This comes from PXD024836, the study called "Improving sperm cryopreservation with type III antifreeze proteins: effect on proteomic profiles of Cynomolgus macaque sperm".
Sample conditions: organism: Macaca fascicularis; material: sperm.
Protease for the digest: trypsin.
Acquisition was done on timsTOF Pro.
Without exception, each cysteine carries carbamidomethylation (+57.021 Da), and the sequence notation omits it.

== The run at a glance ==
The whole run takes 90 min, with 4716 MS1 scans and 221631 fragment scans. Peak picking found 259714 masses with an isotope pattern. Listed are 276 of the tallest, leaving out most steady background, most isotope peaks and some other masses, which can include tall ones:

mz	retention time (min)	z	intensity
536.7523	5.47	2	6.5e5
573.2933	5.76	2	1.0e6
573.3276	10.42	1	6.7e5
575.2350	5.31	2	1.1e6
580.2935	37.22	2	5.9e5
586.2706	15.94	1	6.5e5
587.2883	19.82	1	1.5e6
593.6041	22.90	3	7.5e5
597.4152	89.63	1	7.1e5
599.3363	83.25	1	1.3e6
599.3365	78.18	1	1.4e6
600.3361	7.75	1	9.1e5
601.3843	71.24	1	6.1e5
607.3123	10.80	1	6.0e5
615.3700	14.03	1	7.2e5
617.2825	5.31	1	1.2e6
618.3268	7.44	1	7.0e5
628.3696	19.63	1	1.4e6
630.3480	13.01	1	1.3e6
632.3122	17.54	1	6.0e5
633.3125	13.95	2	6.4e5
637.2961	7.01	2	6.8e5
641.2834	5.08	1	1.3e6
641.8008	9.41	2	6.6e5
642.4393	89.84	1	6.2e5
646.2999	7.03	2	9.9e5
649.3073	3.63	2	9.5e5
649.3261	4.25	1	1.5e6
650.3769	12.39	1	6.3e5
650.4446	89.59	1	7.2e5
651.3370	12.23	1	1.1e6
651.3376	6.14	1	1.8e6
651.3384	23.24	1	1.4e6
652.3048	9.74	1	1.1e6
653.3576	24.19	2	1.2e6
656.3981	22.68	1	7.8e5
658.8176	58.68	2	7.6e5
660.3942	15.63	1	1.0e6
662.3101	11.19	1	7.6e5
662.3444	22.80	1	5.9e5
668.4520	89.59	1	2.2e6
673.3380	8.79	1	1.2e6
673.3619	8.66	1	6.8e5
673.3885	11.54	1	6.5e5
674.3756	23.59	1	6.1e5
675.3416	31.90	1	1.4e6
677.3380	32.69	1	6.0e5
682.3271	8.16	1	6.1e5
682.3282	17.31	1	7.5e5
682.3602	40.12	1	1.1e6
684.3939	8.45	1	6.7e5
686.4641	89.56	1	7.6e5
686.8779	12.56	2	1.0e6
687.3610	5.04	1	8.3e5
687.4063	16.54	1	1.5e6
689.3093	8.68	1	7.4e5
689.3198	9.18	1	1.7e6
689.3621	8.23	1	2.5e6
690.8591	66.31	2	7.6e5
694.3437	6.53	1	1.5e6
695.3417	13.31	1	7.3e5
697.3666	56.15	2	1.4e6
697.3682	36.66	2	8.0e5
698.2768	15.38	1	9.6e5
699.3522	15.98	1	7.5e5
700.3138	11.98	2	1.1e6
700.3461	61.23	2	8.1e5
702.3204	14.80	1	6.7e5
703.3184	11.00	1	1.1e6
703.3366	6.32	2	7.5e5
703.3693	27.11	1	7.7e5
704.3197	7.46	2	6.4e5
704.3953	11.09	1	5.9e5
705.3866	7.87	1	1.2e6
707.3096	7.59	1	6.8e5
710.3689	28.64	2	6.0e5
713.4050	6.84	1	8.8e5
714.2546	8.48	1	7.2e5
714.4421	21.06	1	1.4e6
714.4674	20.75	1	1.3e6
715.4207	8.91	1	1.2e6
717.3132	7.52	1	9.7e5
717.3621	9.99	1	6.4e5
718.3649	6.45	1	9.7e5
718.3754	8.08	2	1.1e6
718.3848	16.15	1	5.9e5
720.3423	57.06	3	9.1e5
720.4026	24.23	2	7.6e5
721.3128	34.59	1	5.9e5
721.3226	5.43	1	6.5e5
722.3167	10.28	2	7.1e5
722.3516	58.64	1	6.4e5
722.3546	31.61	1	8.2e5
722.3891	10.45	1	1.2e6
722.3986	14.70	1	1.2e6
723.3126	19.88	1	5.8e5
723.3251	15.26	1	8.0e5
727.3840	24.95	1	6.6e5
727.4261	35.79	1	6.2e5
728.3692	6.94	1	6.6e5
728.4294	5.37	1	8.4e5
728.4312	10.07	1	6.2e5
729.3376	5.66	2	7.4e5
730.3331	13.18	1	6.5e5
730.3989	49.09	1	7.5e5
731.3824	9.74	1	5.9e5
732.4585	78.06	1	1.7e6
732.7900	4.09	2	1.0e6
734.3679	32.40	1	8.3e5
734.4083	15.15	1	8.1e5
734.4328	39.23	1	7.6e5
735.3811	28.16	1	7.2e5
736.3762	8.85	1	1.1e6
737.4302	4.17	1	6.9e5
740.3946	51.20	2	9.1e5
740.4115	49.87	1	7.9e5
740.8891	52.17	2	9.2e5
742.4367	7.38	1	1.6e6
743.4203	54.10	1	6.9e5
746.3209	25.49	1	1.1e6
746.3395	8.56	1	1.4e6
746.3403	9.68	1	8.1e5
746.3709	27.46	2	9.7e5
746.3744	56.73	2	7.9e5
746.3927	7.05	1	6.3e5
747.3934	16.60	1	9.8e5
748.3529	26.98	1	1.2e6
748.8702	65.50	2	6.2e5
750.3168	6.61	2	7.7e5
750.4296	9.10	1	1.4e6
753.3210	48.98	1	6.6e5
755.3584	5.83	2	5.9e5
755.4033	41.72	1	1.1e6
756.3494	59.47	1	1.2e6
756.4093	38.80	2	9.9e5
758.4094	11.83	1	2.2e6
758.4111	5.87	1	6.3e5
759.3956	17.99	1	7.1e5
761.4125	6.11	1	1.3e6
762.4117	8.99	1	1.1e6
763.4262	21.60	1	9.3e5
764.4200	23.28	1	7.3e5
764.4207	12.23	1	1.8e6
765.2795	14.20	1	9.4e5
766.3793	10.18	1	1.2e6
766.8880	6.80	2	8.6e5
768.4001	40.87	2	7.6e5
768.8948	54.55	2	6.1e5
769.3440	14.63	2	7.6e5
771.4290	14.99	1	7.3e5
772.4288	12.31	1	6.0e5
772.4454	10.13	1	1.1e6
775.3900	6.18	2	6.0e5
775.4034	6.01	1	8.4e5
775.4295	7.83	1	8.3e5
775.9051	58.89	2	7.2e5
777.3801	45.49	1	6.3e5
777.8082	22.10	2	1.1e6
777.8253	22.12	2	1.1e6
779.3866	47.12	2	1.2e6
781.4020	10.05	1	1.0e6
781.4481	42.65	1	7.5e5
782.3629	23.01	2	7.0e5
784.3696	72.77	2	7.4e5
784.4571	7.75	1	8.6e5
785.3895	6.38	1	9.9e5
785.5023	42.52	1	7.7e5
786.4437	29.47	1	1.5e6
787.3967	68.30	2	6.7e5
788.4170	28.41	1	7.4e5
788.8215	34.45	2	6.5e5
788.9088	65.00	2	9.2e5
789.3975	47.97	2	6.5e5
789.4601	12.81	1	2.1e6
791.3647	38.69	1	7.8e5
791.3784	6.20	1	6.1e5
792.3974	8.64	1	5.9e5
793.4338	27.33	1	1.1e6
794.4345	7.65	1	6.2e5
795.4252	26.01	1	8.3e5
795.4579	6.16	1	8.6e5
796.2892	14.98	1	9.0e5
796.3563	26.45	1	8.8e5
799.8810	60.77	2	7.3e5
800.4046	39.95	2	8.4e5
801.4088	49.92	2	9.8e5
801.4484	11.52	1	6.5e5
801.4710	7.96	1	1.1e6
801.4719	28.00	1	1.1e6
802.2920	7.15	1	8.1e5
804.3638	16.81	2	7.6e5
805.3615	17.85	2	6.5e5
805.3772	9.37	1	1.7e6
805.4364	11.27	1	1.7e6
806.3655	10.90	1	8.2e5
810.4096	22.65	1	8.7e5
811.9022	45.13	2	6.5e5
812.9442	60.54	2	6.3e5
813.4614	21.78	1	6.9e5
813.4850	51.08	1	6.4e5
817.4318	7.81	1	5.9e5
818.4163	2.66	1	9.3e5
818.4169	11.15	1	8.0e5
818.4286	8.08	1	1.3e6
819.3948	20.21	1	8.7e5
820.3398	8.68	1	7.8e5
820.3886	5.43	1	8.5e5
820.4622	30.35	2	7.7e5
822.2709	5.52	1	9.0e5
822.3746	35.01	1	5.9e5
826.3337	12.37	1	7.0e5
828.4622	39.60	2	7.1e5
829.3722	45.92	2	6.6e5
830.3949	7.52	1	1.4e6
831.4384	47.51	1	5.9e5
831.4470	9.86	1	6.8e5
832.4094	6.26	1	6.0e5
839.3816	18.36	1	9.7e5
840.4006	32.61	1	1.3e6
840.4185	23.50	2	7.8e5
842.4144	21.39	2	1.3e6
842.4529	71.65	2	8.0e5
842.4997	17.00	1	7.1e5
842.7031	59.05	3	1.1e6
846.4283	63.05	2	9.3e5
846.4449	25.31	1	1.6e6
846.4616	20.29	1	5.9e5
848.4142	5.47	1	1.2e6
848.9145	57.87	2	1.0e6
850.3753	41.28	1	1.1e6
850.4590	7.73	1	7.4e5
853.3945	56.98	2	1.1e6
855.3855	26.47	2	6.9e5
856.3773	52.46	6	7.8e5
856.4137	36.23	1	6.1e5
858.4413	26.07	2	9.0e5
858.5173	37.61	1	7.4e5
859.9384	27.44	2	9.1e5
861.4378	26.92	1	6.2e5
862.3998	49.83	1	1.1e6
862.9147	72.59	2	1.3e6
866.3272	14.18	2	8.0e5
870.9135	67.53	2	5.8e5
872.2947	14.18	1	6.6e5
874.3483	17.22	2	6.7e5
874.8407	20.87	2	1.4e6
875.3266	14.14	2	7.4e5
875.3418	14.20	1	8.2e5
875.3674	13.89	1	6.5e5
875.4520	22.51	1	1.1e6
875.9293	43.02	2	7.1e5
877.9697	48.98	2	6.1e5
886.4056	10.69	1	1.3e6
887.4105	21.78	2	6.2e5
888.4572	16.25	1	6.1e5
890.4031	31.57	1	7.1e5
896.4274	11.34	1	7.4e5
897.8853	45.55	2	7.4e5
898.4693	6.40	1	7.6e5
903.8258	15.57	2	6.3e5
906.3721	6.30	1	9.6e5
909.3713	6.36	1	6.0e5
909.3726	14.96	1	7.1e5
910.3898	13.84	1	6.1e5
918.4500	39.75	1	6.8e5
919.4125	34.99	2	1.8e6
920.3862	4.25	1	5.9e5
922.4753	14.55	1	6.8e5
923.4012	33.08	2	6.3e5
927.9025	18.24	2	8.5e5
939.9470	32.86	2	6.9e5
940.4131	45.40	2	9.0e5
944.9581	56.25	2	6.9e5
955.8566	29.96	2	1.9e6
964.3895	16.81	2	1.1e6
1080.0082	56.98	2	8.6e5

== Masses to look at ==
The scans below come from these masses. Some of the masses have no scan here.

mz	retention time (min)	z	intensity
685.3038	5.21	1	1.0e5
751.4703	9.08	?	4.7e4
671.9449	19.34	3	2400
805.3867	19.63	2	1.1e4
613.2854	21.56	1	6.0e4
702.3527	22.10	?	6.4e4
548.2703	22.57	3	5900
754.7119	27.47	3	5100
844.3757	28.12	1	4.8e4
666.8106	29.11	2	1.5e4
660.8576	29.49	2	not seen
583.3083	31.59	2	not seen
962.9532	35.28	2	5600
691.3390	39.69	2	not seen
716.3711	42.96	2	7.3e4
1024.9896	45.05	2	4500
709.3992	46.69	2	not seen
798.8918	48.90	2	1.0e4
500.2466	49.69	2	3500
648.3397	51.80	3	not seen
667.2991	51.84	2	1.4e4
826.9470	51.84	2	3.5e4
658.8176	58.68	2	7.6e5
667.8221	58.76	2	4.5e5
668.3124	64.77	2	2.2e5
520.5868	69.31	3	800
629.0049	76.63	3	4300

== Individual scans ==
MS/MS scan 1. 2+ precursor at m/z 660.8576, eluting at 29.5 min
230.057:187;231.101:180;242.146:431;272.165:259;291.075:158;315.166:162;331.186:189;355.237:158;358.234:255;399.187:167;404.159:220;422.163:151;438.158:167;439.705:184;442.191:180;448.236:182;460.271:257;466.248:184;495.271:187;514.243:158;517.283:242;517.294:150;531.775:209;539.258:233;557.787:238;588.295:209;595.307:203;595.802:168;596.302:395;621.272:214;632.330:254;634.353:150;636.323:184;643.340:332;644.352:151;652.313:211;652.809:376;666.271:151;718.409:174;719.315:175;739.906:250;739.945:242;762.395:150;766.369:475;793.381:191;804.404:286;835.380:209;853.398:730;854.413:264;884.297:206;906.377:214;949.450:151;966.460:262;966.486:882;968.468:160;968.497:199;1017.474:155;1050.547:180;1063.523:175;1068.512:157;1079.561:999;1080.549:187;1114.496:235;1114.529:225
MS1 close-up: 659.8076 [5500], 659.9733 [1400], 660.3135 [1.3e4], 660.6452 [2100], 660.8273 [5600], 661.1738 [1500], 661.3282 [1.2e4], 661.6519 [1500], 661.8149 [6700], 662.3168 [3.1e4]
What each peak is: {"b2": 242.146, "y2": 272.165, "int. LSN": 315.166, "b3": 355.237, "y4-H2O": 448.236, "y4": 466.248, "y9-NH3^2+": 531.775, "y10-H2O^2+": 595.307, "y10-NH3^2+": 595.802, "y6": 766.369, "y7-H2O": 835.380, "y7": 853.398, "y8-NH3": 949.450, "y8": 966.486, "y9": 1079.561}
Possible identities:
- IQILSNWGHPR, probability 99%

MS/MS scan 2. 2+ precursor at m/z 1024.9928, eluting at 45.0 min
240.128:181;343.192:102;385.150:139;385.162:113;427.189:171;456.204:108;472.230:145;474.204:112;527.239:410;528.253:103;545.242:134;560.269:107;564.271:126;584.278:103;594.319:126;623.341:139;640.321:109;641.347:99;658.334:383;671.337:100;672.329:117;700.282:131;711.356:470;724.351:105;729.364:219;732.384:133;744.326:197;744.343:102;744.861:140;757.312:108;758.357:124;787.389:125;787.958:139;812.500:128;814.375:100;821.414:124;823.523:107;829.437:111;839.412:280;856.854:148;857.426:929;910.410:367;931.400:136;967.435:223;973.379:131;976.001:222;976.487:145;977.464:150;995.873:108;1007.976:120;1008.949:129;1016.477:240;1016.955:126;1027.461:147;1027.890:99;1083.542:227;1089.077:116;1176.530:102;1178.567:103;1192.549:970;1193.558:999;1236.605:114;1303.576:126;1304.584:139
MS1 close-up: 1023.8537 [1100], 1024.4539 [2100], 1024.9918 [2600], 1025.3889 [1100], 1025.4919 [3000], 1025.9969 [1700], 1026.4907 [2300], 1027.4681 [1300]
What each peak is: none made
Possible identities: no peptide assigned

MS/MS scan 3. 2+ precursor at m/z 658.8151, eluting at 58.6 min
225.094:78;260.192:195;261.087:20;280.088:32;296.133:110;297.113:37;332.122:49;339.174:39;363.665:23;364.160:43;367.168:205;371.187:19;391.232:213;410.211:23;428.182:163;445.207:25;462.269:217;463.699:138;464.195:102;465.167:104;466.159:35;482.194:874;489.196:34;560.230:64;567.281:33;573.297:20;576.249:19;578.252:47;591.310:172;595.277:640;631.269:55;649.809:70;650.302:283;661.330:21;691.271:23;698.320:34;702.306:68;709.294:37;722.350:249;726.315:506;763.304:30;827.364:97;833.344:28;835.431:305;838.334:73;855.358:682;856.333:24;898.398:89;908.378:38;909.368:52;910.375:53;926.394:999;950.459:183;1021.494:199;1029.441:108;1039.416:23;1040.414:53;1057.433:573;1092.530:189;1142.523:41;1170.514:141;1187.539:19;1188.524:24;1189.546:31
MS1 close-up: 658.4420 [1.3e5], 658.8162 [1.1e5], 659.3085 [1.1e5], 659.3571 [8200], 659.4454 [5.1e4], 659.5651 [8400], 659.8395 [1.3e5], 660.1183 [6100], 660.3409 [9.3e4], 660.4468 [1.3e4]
What each peak is: none made
Possible identities: no reliable match

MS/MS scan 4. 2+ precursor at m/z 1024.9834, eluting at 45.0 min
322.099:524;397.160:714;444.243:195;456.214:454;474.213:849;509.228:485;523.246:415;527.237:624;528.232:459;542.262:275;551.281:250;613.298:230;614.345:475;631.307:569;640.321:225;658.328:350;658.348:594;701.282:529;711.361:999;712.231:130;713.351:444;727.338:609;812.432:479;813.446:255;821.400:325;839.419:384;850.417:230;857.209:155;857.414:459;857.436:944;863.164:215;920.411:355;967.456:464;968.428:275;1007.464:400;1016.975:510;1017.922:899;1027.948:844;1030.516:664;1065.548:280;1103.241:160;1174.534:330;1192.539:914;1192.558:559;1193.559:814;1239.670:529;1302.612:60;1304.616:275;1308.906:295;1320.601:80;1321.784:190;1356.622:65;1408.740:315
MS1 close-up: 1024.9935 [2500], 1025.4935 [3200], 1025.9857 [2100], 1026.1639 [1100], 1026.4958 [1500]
What each peak is: {"y4-H3PO4": 444.243, "b5-H2O": 456.214, "b5": 474.213, "b6-H2O": 527.237, "b7-H2O": 640.321, "b7": 658.348, "b8-H2O": 711.361, "b9-H2O": 839.419, "b9": 857.436, "y9": 967.456, "y11-H2O": 1174.534, "y11": 1192.558, "y11 M+1": 1193.559, "y12-H2O": 1302.612, "y12": 1320.601}
Possible identities:
- SVSEAALAQPQGPLGTDS[Phospho]LK, probability 45%
- SVSEAALAQPQGPLGT[Phospho]DSLK, probability 10%

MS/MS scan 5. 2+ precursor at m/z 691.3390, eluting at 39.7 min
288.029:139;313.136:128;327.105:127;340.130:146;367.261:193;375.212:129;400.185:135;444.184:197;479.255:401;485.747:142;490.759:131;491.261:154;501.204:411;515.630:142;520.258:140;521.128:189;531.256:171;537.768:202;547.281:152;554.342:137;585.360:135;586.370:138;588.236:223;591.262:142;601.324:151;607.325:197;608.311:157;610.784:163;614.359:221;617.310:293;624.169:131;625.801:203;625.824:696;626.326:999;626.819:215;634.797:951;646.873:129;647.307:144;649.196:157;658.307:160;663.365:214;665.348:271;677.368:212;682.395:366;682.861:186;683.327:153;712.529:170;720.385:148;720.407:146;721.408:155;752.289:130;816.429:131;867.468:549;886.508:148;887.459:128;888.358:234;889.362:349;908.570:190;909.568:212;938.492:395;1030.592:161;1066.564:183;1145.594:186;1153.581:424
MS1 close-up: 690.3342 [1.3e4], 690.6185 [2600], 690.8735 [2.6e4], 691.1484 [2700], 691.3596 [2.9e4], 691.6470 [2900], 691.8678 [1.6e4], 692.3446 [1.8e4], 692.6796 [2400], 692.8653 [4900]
What each peak is: {"b4": 444.184, "y4": 479.255, "y5": 607.325, "y11-NH3^2+": 617.310, "y11^2+": 625.824, "y11^2+ M+1": 626.326, "y6": 720.407, "y7": 867.468, "y8": 938.492, "y9": 1066.564, "y10": 1153.581}
Possible identities:
- MPSQAFLQFQGK, probability 99%

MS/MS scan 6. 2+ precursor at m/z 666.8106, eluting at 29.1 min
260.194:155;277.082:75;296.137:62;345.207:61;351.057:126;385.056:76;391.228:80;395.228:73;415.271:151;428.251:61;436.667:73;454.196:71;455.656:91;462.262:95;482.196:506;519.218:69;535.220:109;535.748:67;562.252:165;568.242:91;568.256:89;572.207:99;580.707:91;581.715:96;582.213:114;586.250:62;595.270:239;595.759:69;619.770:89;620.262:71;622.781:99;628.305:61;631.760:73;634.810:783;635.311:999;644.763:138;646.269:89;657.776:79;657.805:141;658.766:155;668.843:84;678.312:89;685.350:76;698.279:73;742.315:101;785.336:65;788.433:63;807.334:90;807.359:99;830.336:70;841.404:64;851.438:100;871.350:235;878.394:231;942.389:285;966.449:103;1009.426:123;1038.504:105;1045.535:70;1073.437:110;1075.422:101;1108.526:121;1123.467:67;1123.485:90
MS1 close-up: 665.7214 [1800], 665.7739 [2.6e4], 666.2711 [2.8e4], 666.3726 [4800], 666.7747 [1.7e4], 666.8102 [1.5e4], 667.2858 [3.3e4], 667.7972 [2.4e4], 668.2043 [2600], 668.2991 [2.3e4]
What each peak is: none made
Possible identities: not identified

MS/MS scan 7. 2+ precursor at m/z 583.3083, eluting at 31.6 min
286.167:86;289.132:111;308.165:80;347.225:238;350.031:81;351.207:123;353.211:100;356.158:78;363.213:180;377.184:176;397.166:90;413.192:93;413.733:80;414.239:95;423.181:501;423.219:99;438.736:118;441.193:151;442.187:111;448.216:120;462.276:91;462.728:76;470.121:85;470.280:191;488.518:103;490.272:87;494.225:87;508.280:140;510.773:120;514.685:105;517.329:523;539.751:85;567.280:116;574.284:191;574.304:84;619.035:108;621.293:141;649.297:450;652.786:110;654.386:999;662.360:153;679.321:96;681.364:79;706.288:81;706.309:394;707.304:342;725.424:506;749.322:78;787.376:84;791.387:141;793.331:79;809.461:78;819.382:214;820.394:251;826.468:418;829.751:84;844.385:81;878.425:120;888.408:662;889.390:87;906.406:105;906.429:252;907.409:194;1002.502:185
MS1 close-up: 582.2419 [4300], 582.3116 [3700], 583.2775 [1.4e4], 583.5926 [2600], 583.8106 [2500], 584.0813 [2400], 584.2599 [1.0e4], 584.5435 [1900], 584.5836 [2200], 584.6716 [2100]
What each peak is: {"y3": 347.225, "y7^2+": 363.213, "y8^2+": 413.733, "b4-H2O": 423.181, "b4": 441.193, "y9^2+": 470.280, "b5-H2O": 494.225, "y5": 517.329, "prec-H2O^2+": 574.304, "a6": 621.293, "b6": 649.297, "y6": 654.386, "b7": 706.309, "y7": 725.424, "b8": 819.382, "y8": 826.468, "a9": 878.425, "b9-H2O": 888.408, "b9-NH3": 889.390, "b9": 906.429}
Possible identities:
- [Gln->pyro-Glu]-QDLTAHGISIK, probability 99%

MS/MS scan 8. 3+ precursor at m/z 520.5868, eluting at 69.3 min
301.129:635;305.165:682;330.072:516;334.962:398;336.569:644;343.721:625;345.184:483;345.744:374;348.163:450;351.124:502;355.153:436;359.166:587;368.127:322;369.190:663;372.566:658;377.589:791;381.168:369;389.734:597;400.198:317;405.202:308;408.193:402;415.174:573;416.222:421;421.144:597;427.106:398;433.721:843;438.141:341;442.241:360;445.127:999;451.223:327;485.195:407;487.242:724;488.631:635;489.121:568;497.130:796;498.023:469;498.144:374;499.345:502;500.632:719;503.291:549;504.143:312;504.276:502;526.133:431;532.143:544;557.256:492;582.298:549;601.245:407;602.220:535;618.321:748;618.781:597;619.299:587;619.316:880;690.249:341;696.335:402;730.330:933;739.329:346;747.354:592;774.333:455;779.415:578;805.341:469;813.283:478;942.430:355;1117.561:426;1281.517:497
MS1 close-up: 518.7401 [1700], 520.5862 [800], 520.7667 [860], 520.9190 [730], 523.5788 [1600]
What each peak is: {"b2": 301.129, "b3": 400.198, "y3": 405.202, "y4-NH3": 487.242, "y4": 504.276, "y5": 618.321, "y6-NH3": 730.330, "y6": 747.354, "b7": 942.430}
Possible identities:
- WNVINWENVTER, probability 99%

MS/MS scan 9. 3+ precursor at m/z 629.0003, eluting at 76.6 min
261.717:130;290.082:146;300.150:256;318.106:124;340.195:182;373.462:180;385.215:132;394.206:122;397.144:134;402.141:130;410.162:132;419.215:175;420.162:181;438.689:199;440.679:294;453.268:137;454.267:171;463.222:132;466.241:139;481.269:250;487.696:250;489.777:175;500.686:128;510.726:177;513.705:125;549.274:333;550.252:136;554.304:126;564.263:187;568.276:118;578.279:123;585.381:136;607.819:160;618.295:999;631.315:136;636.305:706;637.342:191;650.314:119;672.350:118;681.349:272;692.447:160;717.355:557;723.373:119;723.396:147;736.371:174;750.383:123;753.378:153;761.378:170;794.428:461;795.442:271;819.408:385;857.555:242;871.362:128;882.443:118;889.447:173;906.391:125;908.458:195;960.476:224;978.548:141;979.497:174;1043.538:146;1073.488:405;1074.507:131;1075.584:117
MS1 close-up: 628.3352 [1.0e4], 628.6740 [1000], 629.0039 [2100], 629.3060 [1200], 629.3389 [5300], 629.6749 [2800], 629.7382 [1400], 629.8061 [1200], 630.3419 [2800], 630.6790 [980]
What each peak is: {"y4": 466.241, "b6": 481.269, "y5": 549.274, "y6-H2O": 618.295, "y6": 636.305, "b8": 681.349, "y7-H2O": 717.355, "b9": 794.428, "y8-NH3": 819.408, "y9-H2O": 889.447, "y10-H2O": 960.476, "b11": 978.548}
Possible identities:
- LAGPAAAELLAATVST[Dehydrated]GFSR, probability 35%

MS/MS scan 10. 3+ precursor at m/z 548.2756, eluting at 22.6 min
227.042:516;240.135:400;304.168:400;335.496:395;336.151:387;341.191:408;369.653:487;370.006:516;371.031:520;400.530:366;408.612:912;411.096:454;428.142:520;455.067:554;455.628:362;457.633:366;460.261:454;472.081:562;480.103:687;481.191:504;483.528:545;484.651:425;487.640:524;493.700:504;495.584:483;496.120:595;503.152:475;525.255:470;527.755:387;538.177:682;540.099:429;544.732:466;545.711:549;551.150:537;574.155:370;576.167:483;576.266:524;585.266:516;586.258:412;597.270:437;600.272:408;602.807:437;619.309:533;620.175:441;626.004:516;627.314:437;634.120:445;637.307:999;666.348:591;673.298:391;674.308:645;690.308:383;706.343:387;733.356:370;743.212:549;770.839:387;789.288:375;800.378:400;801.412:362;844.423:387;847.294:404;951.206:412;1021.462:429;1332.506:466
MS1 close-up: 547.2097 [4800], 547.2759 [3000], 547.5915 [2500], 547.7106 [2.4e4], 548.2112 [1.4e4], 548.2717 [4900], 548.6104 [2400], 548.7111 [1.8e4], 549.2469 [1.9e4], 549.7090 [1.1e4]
What each peak is: {"y3": 341.191, "b5-NH3": 585.266}
Possible identities:
- KPDNFQLFQSPHGK, probability 25%
- NKFTQKYNTSFHK, probability 10%

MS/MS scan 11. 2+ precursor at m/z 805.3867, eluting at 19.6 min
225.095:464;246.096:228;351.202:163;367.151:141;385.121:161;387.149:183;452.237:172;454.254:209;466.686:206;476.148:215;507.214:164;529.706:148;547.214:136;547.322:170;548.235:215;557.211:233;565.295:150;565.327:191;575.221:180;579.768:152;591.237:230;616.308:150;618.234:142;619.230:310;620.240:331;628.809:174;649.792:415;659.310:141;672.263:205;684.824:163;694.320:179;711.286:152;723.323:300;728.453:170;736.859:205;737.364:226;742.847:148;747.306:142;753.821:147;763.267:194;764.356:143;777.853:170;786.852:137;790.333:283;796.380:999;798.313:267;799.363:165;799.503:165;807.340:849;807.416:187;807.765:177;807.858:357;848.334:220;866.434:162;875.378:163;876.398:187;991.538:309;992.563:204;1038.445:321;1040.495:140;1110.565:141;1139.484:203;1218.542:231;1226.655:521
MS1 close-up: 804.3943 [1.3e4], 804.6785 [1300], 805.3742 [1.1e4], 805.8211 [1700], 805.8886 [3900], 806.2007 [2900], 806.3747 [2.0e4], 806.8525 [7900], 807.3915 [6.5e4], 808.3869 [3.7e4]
What each peak is: {"b2": 225.095, "b3": 385.121, "y4": 452.237, "b8^2+": 466.686, "y5-H2O": 547.322, "y5": 565.327, "b10^2+": 579.768, "a5": 591.237, "b5": 619.230, "b12-H2O^2+": 649.792, "y12-NH3^2+": 684.824, "b13-H2O^2+": 723.323, "y13^2+": 736.859, "y13^2+ M+1": 737.364, "prec-H2O^2+": 796.380, "y9": 991.538, "y10-H2O": 1110.565}
Possible identities:
- HSCPHPSEILGTFK, probability 99%

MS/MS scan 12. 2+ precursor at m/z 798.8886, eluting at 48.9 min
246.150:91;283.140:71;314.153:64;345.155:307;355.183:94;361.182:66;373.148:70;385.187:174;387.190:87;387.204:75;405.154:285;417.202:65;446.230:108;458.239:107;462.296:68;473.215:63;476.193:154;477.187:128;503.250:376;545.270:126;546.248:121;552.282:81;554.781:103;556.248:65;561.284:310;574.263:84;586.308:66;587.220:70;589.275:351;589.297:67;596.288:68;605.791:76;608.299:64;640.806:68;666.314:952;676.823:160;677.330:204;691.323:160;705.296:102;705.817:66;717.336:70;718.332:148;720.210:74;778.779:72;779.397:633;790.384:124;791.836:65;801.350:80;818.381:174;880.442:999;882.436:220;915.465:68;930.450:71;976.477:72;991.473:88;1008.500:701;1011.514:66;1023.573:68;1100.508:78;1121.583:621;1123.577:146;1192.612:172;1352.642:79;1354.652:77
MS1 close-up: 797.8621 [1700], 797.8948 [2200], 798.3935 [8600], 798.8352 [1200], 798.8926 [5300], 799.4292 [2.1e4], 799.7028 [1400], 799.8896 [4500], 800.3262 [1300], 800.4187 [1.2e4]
What each peak is: {"y2": 246.150, "int. LCA": 345.155, "b3": 405.154, "y4": 446.230, "int. LCAL": 458.239, "int. CALQ": 473.215, "b4": 476.193, "y5": 503.250, "y10-H2O^2+": 552.282, "a5": 561.284, "b5": 589.275, "y6": 666.314, "y12^2+": 676.823, "y12^2+ M+1": 677.330, "b6": 717.336, "y7": 779.397, "prec-NH3^2+": 790.384, "b7-NH3": 801.350, "b7": 818.381, "y8": 880.442, "y9-NH3": 991.473, "y9": 1008.500, "y10": 1121.583, "y11": 1192.612, "y12": 1352.642}
Possible identities:
- MLCALQTIYGAEAR, probability 99%

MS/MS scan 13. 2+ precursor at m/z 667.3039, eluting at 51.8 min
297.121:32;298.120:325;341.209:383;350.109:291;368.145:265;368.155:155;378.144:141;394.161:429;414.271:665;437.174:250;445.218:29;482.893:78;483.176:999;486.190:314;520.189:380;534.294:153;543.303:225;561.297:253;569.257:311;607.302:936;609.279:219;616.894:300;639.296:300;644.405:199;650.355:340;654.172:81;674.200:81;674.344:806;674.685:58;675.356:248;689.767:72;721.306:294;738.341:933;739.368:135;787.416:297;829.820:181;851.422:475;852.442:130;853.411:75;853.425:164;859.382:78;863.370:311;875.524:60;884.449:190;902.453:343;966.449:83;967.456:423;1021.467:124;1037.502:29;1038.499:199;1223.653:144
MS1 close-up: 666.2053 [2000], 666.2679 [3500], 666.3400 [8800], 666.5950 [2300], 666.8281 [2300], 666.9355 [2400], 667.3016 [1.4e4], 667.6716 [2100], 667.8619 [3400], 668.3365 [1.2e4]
What each peak is: {"b4": 368.155, "b5": 483.176, "y5-CH4SO": 543.303, "y5": 607.302, "y6-CH4SO": 674.344, "y6-NH3": 721.306, "y6": 738.341, "y7": 851.422, "y8-CH4SO": 902.453, "y8": 966.449}
Possible identities:
- [Gln->pyro-Glu]-QNAADIMEAM[Oxidation]LK, probability 90%

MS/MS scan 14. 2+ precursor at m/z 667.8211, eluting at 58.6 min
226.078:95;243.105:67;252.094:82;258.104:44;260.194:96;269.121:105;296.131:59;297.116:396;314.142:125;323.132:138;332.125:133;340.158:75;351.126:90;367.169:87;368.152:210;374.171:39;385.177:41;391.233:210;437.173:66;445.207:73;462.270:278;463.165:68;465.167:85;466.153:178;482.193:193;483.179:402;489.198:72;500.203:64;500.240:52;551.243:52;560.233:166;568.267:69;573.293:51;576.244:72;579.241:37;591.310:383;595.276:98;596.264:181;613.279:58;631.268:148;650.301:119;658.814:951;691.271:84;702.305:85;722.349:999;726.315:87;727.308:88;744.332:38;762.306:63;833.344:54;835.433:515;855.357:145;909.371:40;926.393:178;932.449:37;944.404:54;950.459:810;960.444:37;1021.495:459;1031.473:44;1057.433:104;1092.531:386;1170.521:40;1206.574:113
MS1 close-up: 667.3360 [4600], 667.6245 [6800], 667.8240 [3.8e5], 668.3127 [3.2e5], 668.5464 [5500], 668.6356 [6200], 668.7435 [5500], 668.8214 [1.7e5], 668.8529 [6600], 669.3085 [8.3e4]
What each peak is: {"b2-NH3": 226.078, "b2": 243.105, "int. AAD": 258.104, "y2": 260.194, "b3-H2O": 296.131, "b3-NH3": 297.116, "b3": 314.142, "int. MEA": 332.125, "b4-H2O": 367.169, "b4-NH3": 368.152, "int. IME": 374.171, "b4": 385.177, "y3": 391.233, "int. IMEA": 445.207, "y4": 462.270, "int. MEAM": 463.165, "b5-H2O": 482.193, "b5-NH3": 483.179, "int. DIME": 489.198, "b5": 500.203, "y5": 591.310, "b6-H2O": 595.276, "b6-NH3": 596.264, "prec-H2O^2+": 658.814, "y6": 722.349, "b7-H2O": 726.315, "b7": 744.332, "y7": 835.433, "b8-H2O": 855.357, "b9-H2O": 926.393, "y8-H2O": 932.449, "b9": 944.404, "y8": 950.459, "y9": 1021.495, "b10-H2O": 1057.433, "y10": 1092.531, "b11-H2O": 1170.521, "y11": 1206.574}
Possible identities:
- QNAADIMEAMLK, probability 99%

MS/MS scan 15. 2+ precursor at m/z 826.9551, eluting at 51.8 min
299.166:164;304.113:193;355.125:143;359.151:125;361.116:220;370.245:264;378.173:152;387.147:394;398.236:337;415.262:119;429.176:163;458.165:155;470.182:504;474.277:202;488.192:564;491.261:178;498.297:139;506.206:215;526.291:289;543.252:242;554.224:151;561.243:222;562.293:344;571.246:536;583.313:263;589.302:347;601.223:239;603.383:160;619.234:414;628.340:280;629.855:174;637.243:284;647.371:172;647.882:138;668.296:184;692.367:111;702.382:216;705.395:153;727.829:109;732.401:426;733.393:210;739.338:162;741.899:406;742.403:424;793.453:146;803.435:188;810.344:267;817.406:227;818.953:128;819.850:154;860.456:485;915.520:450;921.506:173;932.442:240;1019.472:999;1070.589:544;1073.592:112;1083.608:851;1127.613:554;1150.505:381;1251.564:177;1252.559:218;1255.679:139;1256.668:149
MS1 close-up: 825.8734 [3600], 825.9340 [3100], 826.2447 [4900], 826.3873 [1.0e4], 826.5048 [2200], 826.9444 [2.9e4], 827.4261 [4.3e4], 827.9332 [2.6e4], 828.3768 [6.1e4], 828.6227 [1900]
What each peak is: {"int. LGAG": 299.166, "y3": 378.173, "b5": 398.236, "y4": 491.261, "a6": 498.297, "b6": 526.291, "y5": 562.293, "b7": 583.313, "y13^2+": 628.340, "y15^2+": 692.367, "y7": 732.401, "y16-NH3^2+": 733.393, "y16^2+": 741.899, "y16^2+ M+1": 742.403, "b9": 793.453, "y8": 803.435, "y9": 860.456, "b11": 921.506, "y11": 1070.589, "b13-H2O": 1073.592, "y12": 1127.613, "y13": 1255.679}
Possible identities:
- GIVGAQGPLGAGIALACK, probability 99%

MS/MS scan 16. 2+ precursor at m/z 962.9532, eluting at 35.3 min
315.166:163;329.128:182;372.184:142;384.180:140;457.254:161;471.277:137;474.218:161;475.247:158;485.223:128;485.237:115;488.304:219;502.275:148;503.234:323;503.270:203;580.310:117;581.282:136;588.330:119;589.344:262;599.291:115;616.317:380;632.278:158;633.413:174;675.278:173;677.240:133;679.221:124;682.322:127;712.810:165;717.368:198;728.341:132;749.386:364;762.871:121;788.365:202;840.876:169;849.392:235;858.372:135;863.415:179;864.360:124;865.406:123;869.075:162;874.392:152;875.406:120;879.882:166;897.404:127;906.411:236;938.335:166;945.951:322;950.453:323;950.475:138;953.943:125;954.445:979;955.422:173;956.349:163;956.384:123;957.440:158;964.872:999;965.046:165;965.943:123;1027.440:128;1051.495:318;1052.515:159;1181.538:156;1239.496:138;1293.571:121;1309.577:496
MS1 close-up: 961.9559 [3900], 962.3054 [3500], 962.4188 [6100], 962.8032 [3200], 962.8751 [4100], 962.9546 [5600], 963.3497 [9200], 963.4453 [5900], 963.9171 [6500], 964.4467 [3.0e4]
What each peak is: {"b3": 315.166, "b4-H2O": 384.180, "y4-NH3": 471.277, "a5": 475.247, "b5-H2O": 485.237, "y4": 488.304, "b5": 503.234, "a6": 588.330, "y5": 589.344, "b6-NH3": 599.291, "b6": 616.317, "b7-NH3": 728.341, "y6": 749.386, "y15-NH3^2+": 840.876, "y15^2+": 849.392, "y7": 863.415, "b8": 874.392, "y16-H2O^2+": 897.404, "y16^2+": 906.411, "y8": 950.453, "prec-H2O^2+": 953.943, "prec-NH3^2+": 954.445, "b9-H2O": 957.440, "y9": 1051.495, "y11": 1309.577}
Possible identities:
- INSSTIEETSNCTDLLK, probability 99%

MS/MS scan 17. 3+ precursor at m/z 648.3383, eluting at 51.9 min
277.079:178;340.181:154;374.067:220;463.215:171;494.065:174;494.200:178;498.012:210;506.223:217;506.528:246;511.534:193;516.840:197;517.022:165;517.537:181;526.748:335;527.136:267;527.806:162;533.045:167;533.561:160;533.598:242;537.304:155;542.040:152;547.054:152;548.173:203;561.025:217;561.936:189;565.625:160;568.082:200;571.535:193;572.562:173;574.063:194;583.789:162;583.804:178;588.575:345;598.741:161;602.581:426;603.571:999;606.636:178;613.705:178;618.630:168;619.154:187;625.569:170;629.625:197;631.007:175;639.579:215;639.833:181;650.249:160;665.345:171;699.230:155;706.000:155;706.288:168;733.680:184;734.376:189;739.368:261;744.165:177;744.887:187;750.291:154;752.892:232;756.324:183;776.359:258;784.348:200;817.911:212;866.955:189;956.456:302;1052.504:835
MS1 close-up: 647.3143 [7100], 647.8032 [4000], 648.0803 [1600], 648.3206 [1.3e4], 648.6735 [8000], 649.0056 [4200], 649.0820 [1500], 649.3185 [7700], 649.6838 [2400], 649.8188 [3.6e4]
What each peak is: {"y9^2+": 526.748, "y11^2+": 639.833, "b6": 665.345, "y13^2+": 752.892, "y15^2+": 866.955, "y9": 1052.504}
Possible identities:
- PIVEPEILPDGDHDLKR, probability 40%

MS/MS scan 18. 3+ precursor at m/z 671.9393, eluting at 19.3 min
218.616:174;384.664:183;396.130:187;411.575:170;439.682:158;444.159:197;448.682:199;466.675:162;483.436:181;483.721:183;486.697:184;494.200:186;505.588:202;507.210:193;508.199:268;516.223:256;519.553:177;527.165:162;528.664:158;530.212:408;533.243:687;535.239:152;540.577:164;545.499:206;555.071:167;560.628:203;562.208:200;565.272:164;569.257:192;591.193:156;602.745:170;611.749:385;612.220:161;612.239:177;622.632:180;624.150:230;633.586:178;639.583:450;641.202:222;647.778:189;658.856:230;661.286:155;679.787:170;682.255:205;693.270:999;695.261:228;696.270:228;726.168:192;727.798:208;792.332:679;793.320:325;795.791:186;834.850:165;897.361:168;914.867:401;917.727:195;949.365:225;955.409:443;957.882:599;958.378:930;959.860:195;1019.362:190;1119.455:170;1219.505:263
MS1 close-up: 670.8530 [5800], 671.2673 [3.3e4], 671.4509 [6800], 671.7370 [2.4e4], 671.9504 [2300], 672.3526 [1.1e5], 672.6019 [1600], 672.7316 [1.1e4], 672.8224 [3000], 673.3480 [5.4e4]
What each peak is: {"b8-H2O^2+": 439.682, "b8^2+": 448.682, "y4-NH3": 516.223, "b9^2+": 530.212, "y4": 533.243, "b10-H2O^2+": 602.745, "b10^2+": 611.749, "b11^2+": 661.286, "y5": 693.270, "y6": 792.332, "y15-NH3^2+": 949.365, "y7": 955.409, "y15^2+": 957.882, "y15^2+ M+1": 958.378, "y9": 1219.505}
Possible identities:
- VSCSHSHTYYVCGWDR, probability 90%

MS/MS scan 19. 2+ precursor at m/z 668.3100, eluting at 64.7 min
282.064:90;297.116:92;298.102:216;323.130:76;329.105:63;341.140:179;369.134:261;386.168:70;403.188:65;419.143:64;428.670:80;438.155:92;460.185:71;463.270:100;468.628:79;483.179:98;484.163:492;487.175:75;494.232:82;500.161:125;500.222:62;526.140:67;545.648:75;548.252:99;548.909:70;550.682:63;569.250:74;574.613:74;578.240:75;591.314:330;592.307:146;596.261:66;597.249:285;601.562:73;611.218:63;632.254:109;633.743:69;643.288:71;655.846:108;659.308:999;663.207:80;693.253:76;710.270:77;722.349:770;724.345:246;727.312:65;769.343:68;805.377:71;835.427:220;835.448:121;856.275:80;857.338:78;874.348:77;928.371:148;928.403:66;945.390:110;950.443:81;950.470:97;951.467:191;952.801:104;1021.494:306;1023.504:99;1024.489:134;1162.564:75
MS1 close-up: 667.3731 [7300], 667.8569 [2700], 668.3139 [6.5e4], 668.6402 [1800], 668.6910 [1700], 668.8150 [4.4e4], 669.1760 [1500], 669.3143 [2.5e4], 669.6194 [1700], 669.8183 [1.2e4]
Compared with scan 14, the neutral mass is about 0.98 Da heavier. Recurring here: that scan's y5, y6, y7, y8 and y9. Shifted by that mass: that scan's b9 to 945.390.
What each peak is: {"b3-H2O": 297.116, "b3-NH3": 298.102, "b4-NH3": 369.134, "b4": 386.168, "b5-H2O": 483.179, "b5-NH3": 484.163, "y5": 591.314, "b6-H2O": 596.261, "b6-NH3": 597.249, "prec-H2O^2+": 659.308, "y6": 722.349, "b7-H2O": 727.312, "y7": 835.448, "b8-NH3": 857.338, "b8": 874.348, "b9-NH3": 928.371, "b9": 945.390, "y8": 950.470, "y9": 1021.494}
Possible identities:
- QN[Deamidated]AADIMEAMLK, probability 98%

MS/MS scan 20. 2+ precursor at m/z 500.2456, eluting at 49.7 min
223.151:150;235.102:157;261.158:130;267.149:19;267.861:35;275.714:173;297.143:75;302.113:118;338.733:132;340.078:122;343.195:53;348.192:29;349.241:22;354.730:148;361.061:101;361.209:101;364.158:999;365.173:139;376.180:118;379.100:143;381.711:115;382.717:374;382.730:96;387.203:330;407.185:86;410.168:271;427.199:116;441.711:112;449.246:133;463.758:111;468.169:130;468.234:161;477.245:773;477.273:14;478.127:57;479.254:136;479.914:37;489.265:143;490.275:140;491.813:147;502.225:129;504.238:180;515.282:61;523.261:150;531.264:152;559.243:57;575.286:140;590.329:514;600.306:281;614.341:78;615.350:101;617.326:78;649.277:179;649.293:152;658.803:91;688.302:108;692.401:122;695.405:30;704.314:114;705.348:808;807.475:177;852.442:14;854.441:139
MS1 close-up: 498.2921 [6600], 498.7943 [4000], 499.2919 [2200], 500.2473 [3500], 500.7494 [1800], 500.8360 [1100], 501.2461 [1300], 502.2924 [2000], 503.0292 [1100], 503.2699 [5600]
What each peak is: {"a2": 267.149, "y3": 364.158, "int. ILC": 387.203, "b3": 410.168, "y4": 477.245, "int. FDIL": 489.265, "int. DILC": 502.225, "b4": 523.261, "y5": 590.329, "y6": 705.348, "y7": 852.442}
Possible identities:
- FFDILCGK, probability 98%

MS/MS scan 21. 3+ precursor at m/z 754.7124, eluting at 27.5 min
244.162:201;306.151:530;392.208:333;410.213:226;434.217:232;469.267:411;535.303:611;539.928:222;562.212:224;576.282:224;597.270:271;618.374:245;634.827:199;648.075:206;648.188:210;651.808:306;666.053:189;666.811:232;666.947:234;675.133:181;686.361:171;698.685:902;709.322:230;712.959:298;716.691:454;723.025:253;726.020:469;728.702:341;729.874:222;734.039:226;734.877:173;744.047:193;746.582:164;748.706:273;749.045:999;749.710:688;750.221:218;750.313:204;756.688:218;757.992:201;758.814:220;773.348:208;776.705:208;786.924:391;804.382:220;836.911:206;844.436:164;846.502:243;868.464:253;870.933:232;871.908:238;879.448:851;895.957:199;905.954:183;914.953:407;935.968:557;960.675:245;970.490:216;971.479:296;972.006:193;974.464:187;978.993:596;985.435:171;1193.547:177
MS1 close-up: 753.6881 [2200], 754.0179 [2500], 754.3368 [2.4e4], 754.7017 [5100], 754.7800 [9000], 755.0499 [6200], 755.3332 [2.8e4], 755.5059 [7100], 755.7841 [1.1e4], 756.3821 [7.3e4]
What each peak is: {"b3": 306.151, "y4": 392.208, "b4": 434.217, "y10^2+": 535.303, "b6": 576.282, "b12^2+": 597.270, "y6": 618.374, "y13^2+": 686.361, "y20^3+": 698.685, "b14^2+": 709.322, "y14^2+": 729.874, "prec-H2O^3+": 748.706, "prec-NH3^3+": 749.045, "b15^2+": 773.348, "b8": 804.382, "y17-NH3^2+": 870.933, "y17^2+": 879.448, "y18-H2O^2+": 905.954, "y18^2+": 914.953, "b18^2+": 935.968, "y19-NH3^2+": 970.490, "y19^2+": 978.993, "b12": 1193.547}
Possible identities:
- PAHQAADLSSNTHSQVLLTGSK, probability 99%

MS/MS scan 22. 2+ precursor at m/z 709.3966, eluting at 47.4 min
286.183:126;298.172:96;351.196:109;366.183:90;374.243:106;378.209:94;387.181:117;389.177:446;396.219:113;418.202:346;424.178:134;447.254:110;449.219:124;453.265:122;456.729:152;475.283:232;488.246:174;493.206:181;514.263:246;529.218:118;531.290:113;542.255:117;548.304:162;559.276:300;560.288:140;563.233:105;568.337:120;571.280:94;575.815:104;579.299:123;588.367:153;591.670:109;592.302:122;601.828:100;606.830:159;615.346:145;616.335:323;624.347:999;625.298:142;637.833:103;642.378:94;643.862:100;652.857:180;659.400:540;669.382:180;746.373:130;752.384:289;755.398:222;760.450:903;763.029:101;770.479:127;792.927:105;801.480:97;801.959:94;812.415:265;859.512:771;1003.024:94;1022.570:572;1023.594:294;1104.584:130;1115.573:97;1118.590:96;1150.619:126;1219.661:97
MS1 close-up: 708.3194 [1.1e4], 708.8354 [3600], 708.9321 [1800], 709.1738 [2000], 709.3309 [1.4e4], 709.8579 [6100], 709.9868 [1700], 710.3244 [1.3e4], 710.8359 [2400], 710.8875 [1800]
What each peak is: {"b4-H2O": 378.209, "int. PQY": 389.177, "b4": 396.219, "y4": 475.283, "int. PQYV": 488.246, "a5": 531.290, "b5-NH3": 542.255, "b5": 559.276, "y10^2+": 575.815, "y5": 588.367, "y11-H2O^2+": 615.346, "y11^2+": 624.347, "y6-NH3": 642.378, "y12-H2O^2+": 643.862, "y12^2+": 652.857, "y6": 659.400, "y7": 760.450, "b8-H2O": 812.415, "y8": 859.512, "y9": 1022.570, "y10": 1150.619}
Possible identities:
- LGPQYVTAITNLK, probability 99%

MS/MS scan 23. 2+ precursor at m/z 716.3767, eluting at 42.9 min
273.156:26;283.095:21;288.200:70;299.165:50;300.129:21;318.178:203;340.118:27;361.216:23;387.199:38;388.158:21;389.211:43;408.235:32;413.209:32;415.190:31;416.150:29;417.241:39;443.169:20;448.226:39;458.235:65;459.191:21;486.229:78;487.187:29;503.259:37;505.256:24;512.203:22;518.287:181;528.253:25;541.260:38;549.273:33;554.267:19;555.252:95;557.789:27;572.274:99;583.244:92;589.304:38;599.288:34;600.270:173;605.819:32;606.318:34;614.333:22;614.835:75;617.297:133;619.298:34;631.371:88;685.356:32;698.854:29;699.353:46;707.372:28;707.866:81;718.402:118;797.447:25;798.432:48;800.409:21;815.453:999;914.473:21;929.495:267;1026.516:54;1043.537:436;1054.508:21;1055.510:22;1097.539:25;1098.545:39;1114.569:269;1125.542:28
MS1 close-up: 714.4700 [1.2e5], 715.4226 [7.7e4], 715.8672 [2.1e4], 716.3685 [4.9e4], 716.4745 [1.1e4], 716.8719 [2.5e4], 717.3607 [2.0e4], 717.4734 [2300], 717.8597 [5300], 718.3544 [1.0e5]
What each peak is: {"y2": 288.200, "int. ANN": 300.129, "b3": 318.178, "b4": 389.211, "y7^2+": 408.235, "int. LANN": 413.209, "y3": 417.241, "b5-NH3": 486.229, "b5": 503.259, "y4": 518.287, "y10-NH3^2+": 549.273, "y10^2+": 557.789, "a6": 589.304, "b6-H2O": 599.288, "b6-NH3": 600.270, "y11-NH3^2+": 605.819, "y11-NH3^2+ M+1": 606.318, "y11^2+": 614.333, "b6": 617.297, "y5": 631.371, "prec-H2O^2+": 707.372, "prec-NH3^2+": 707.866, "y6": 718.402, "y7-H2O": 797.447, "y7-NH3": 798.432, "y7": 815.453, "y8": 929.495, "y9-NH3": 1026.516, "y9": 1043.537, "y10-NH3": 1097.539, "y10": 1114.569}
Possible identities:
- GFLANNPSLTEIR, probability 99%

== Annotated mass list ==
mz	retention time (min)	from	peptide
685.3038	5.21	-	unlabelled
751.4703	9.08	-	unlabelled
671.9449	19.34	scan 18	VSCSHSHTYYVCGWDR
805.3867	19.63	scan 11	HSCPHPSEILGTFK
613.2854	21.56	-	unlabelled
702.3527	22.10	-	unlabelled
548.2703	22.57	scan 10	KPDNFQLFQSPHGK (only a guess)
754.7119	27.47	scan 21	PAHQAADLSSNTHSQVLLTGSK
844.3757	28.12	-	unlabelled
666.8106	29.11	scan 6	unlabelled
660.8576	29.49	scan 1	IQILSNWGHPR
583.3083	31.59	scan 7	[Gln->pyro-Glu]-QDLTAHGISIK
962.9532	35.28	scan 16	INSSTIEETSNCTDLLK
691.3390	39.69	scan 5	MPSQAFLQFQGK
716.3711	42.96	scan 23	GFLANNPSLTEIR
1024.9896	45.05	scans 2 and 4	SVSEAALAQPQGPLGTDS[Phospho]LK (only a guess)
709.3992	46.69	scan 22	LGPQYVTAITNLK
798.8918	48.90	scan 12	MLCALQTIYGAEAR
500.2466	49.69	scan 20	FFDILCGK
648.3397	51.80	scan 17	PIVEPEILPDGDHDLKR (only a guess)
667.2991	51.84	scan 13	[Gln->pyro-Glu]-QNAADIMEAM[Oxidation]LK
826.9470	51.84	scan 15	GIVGAQGPLGAGIALACK
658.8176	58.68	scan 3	unlabelled
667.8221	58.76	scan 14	QNAADIMEAMLK
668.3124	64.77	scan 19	QN[Deamidated]AADIMEAMLK
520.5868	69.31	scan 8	WNVINWENVTER
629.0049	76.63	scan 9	LAGPAAAELLAATVST[Dehydrated]GFSR (only a guess)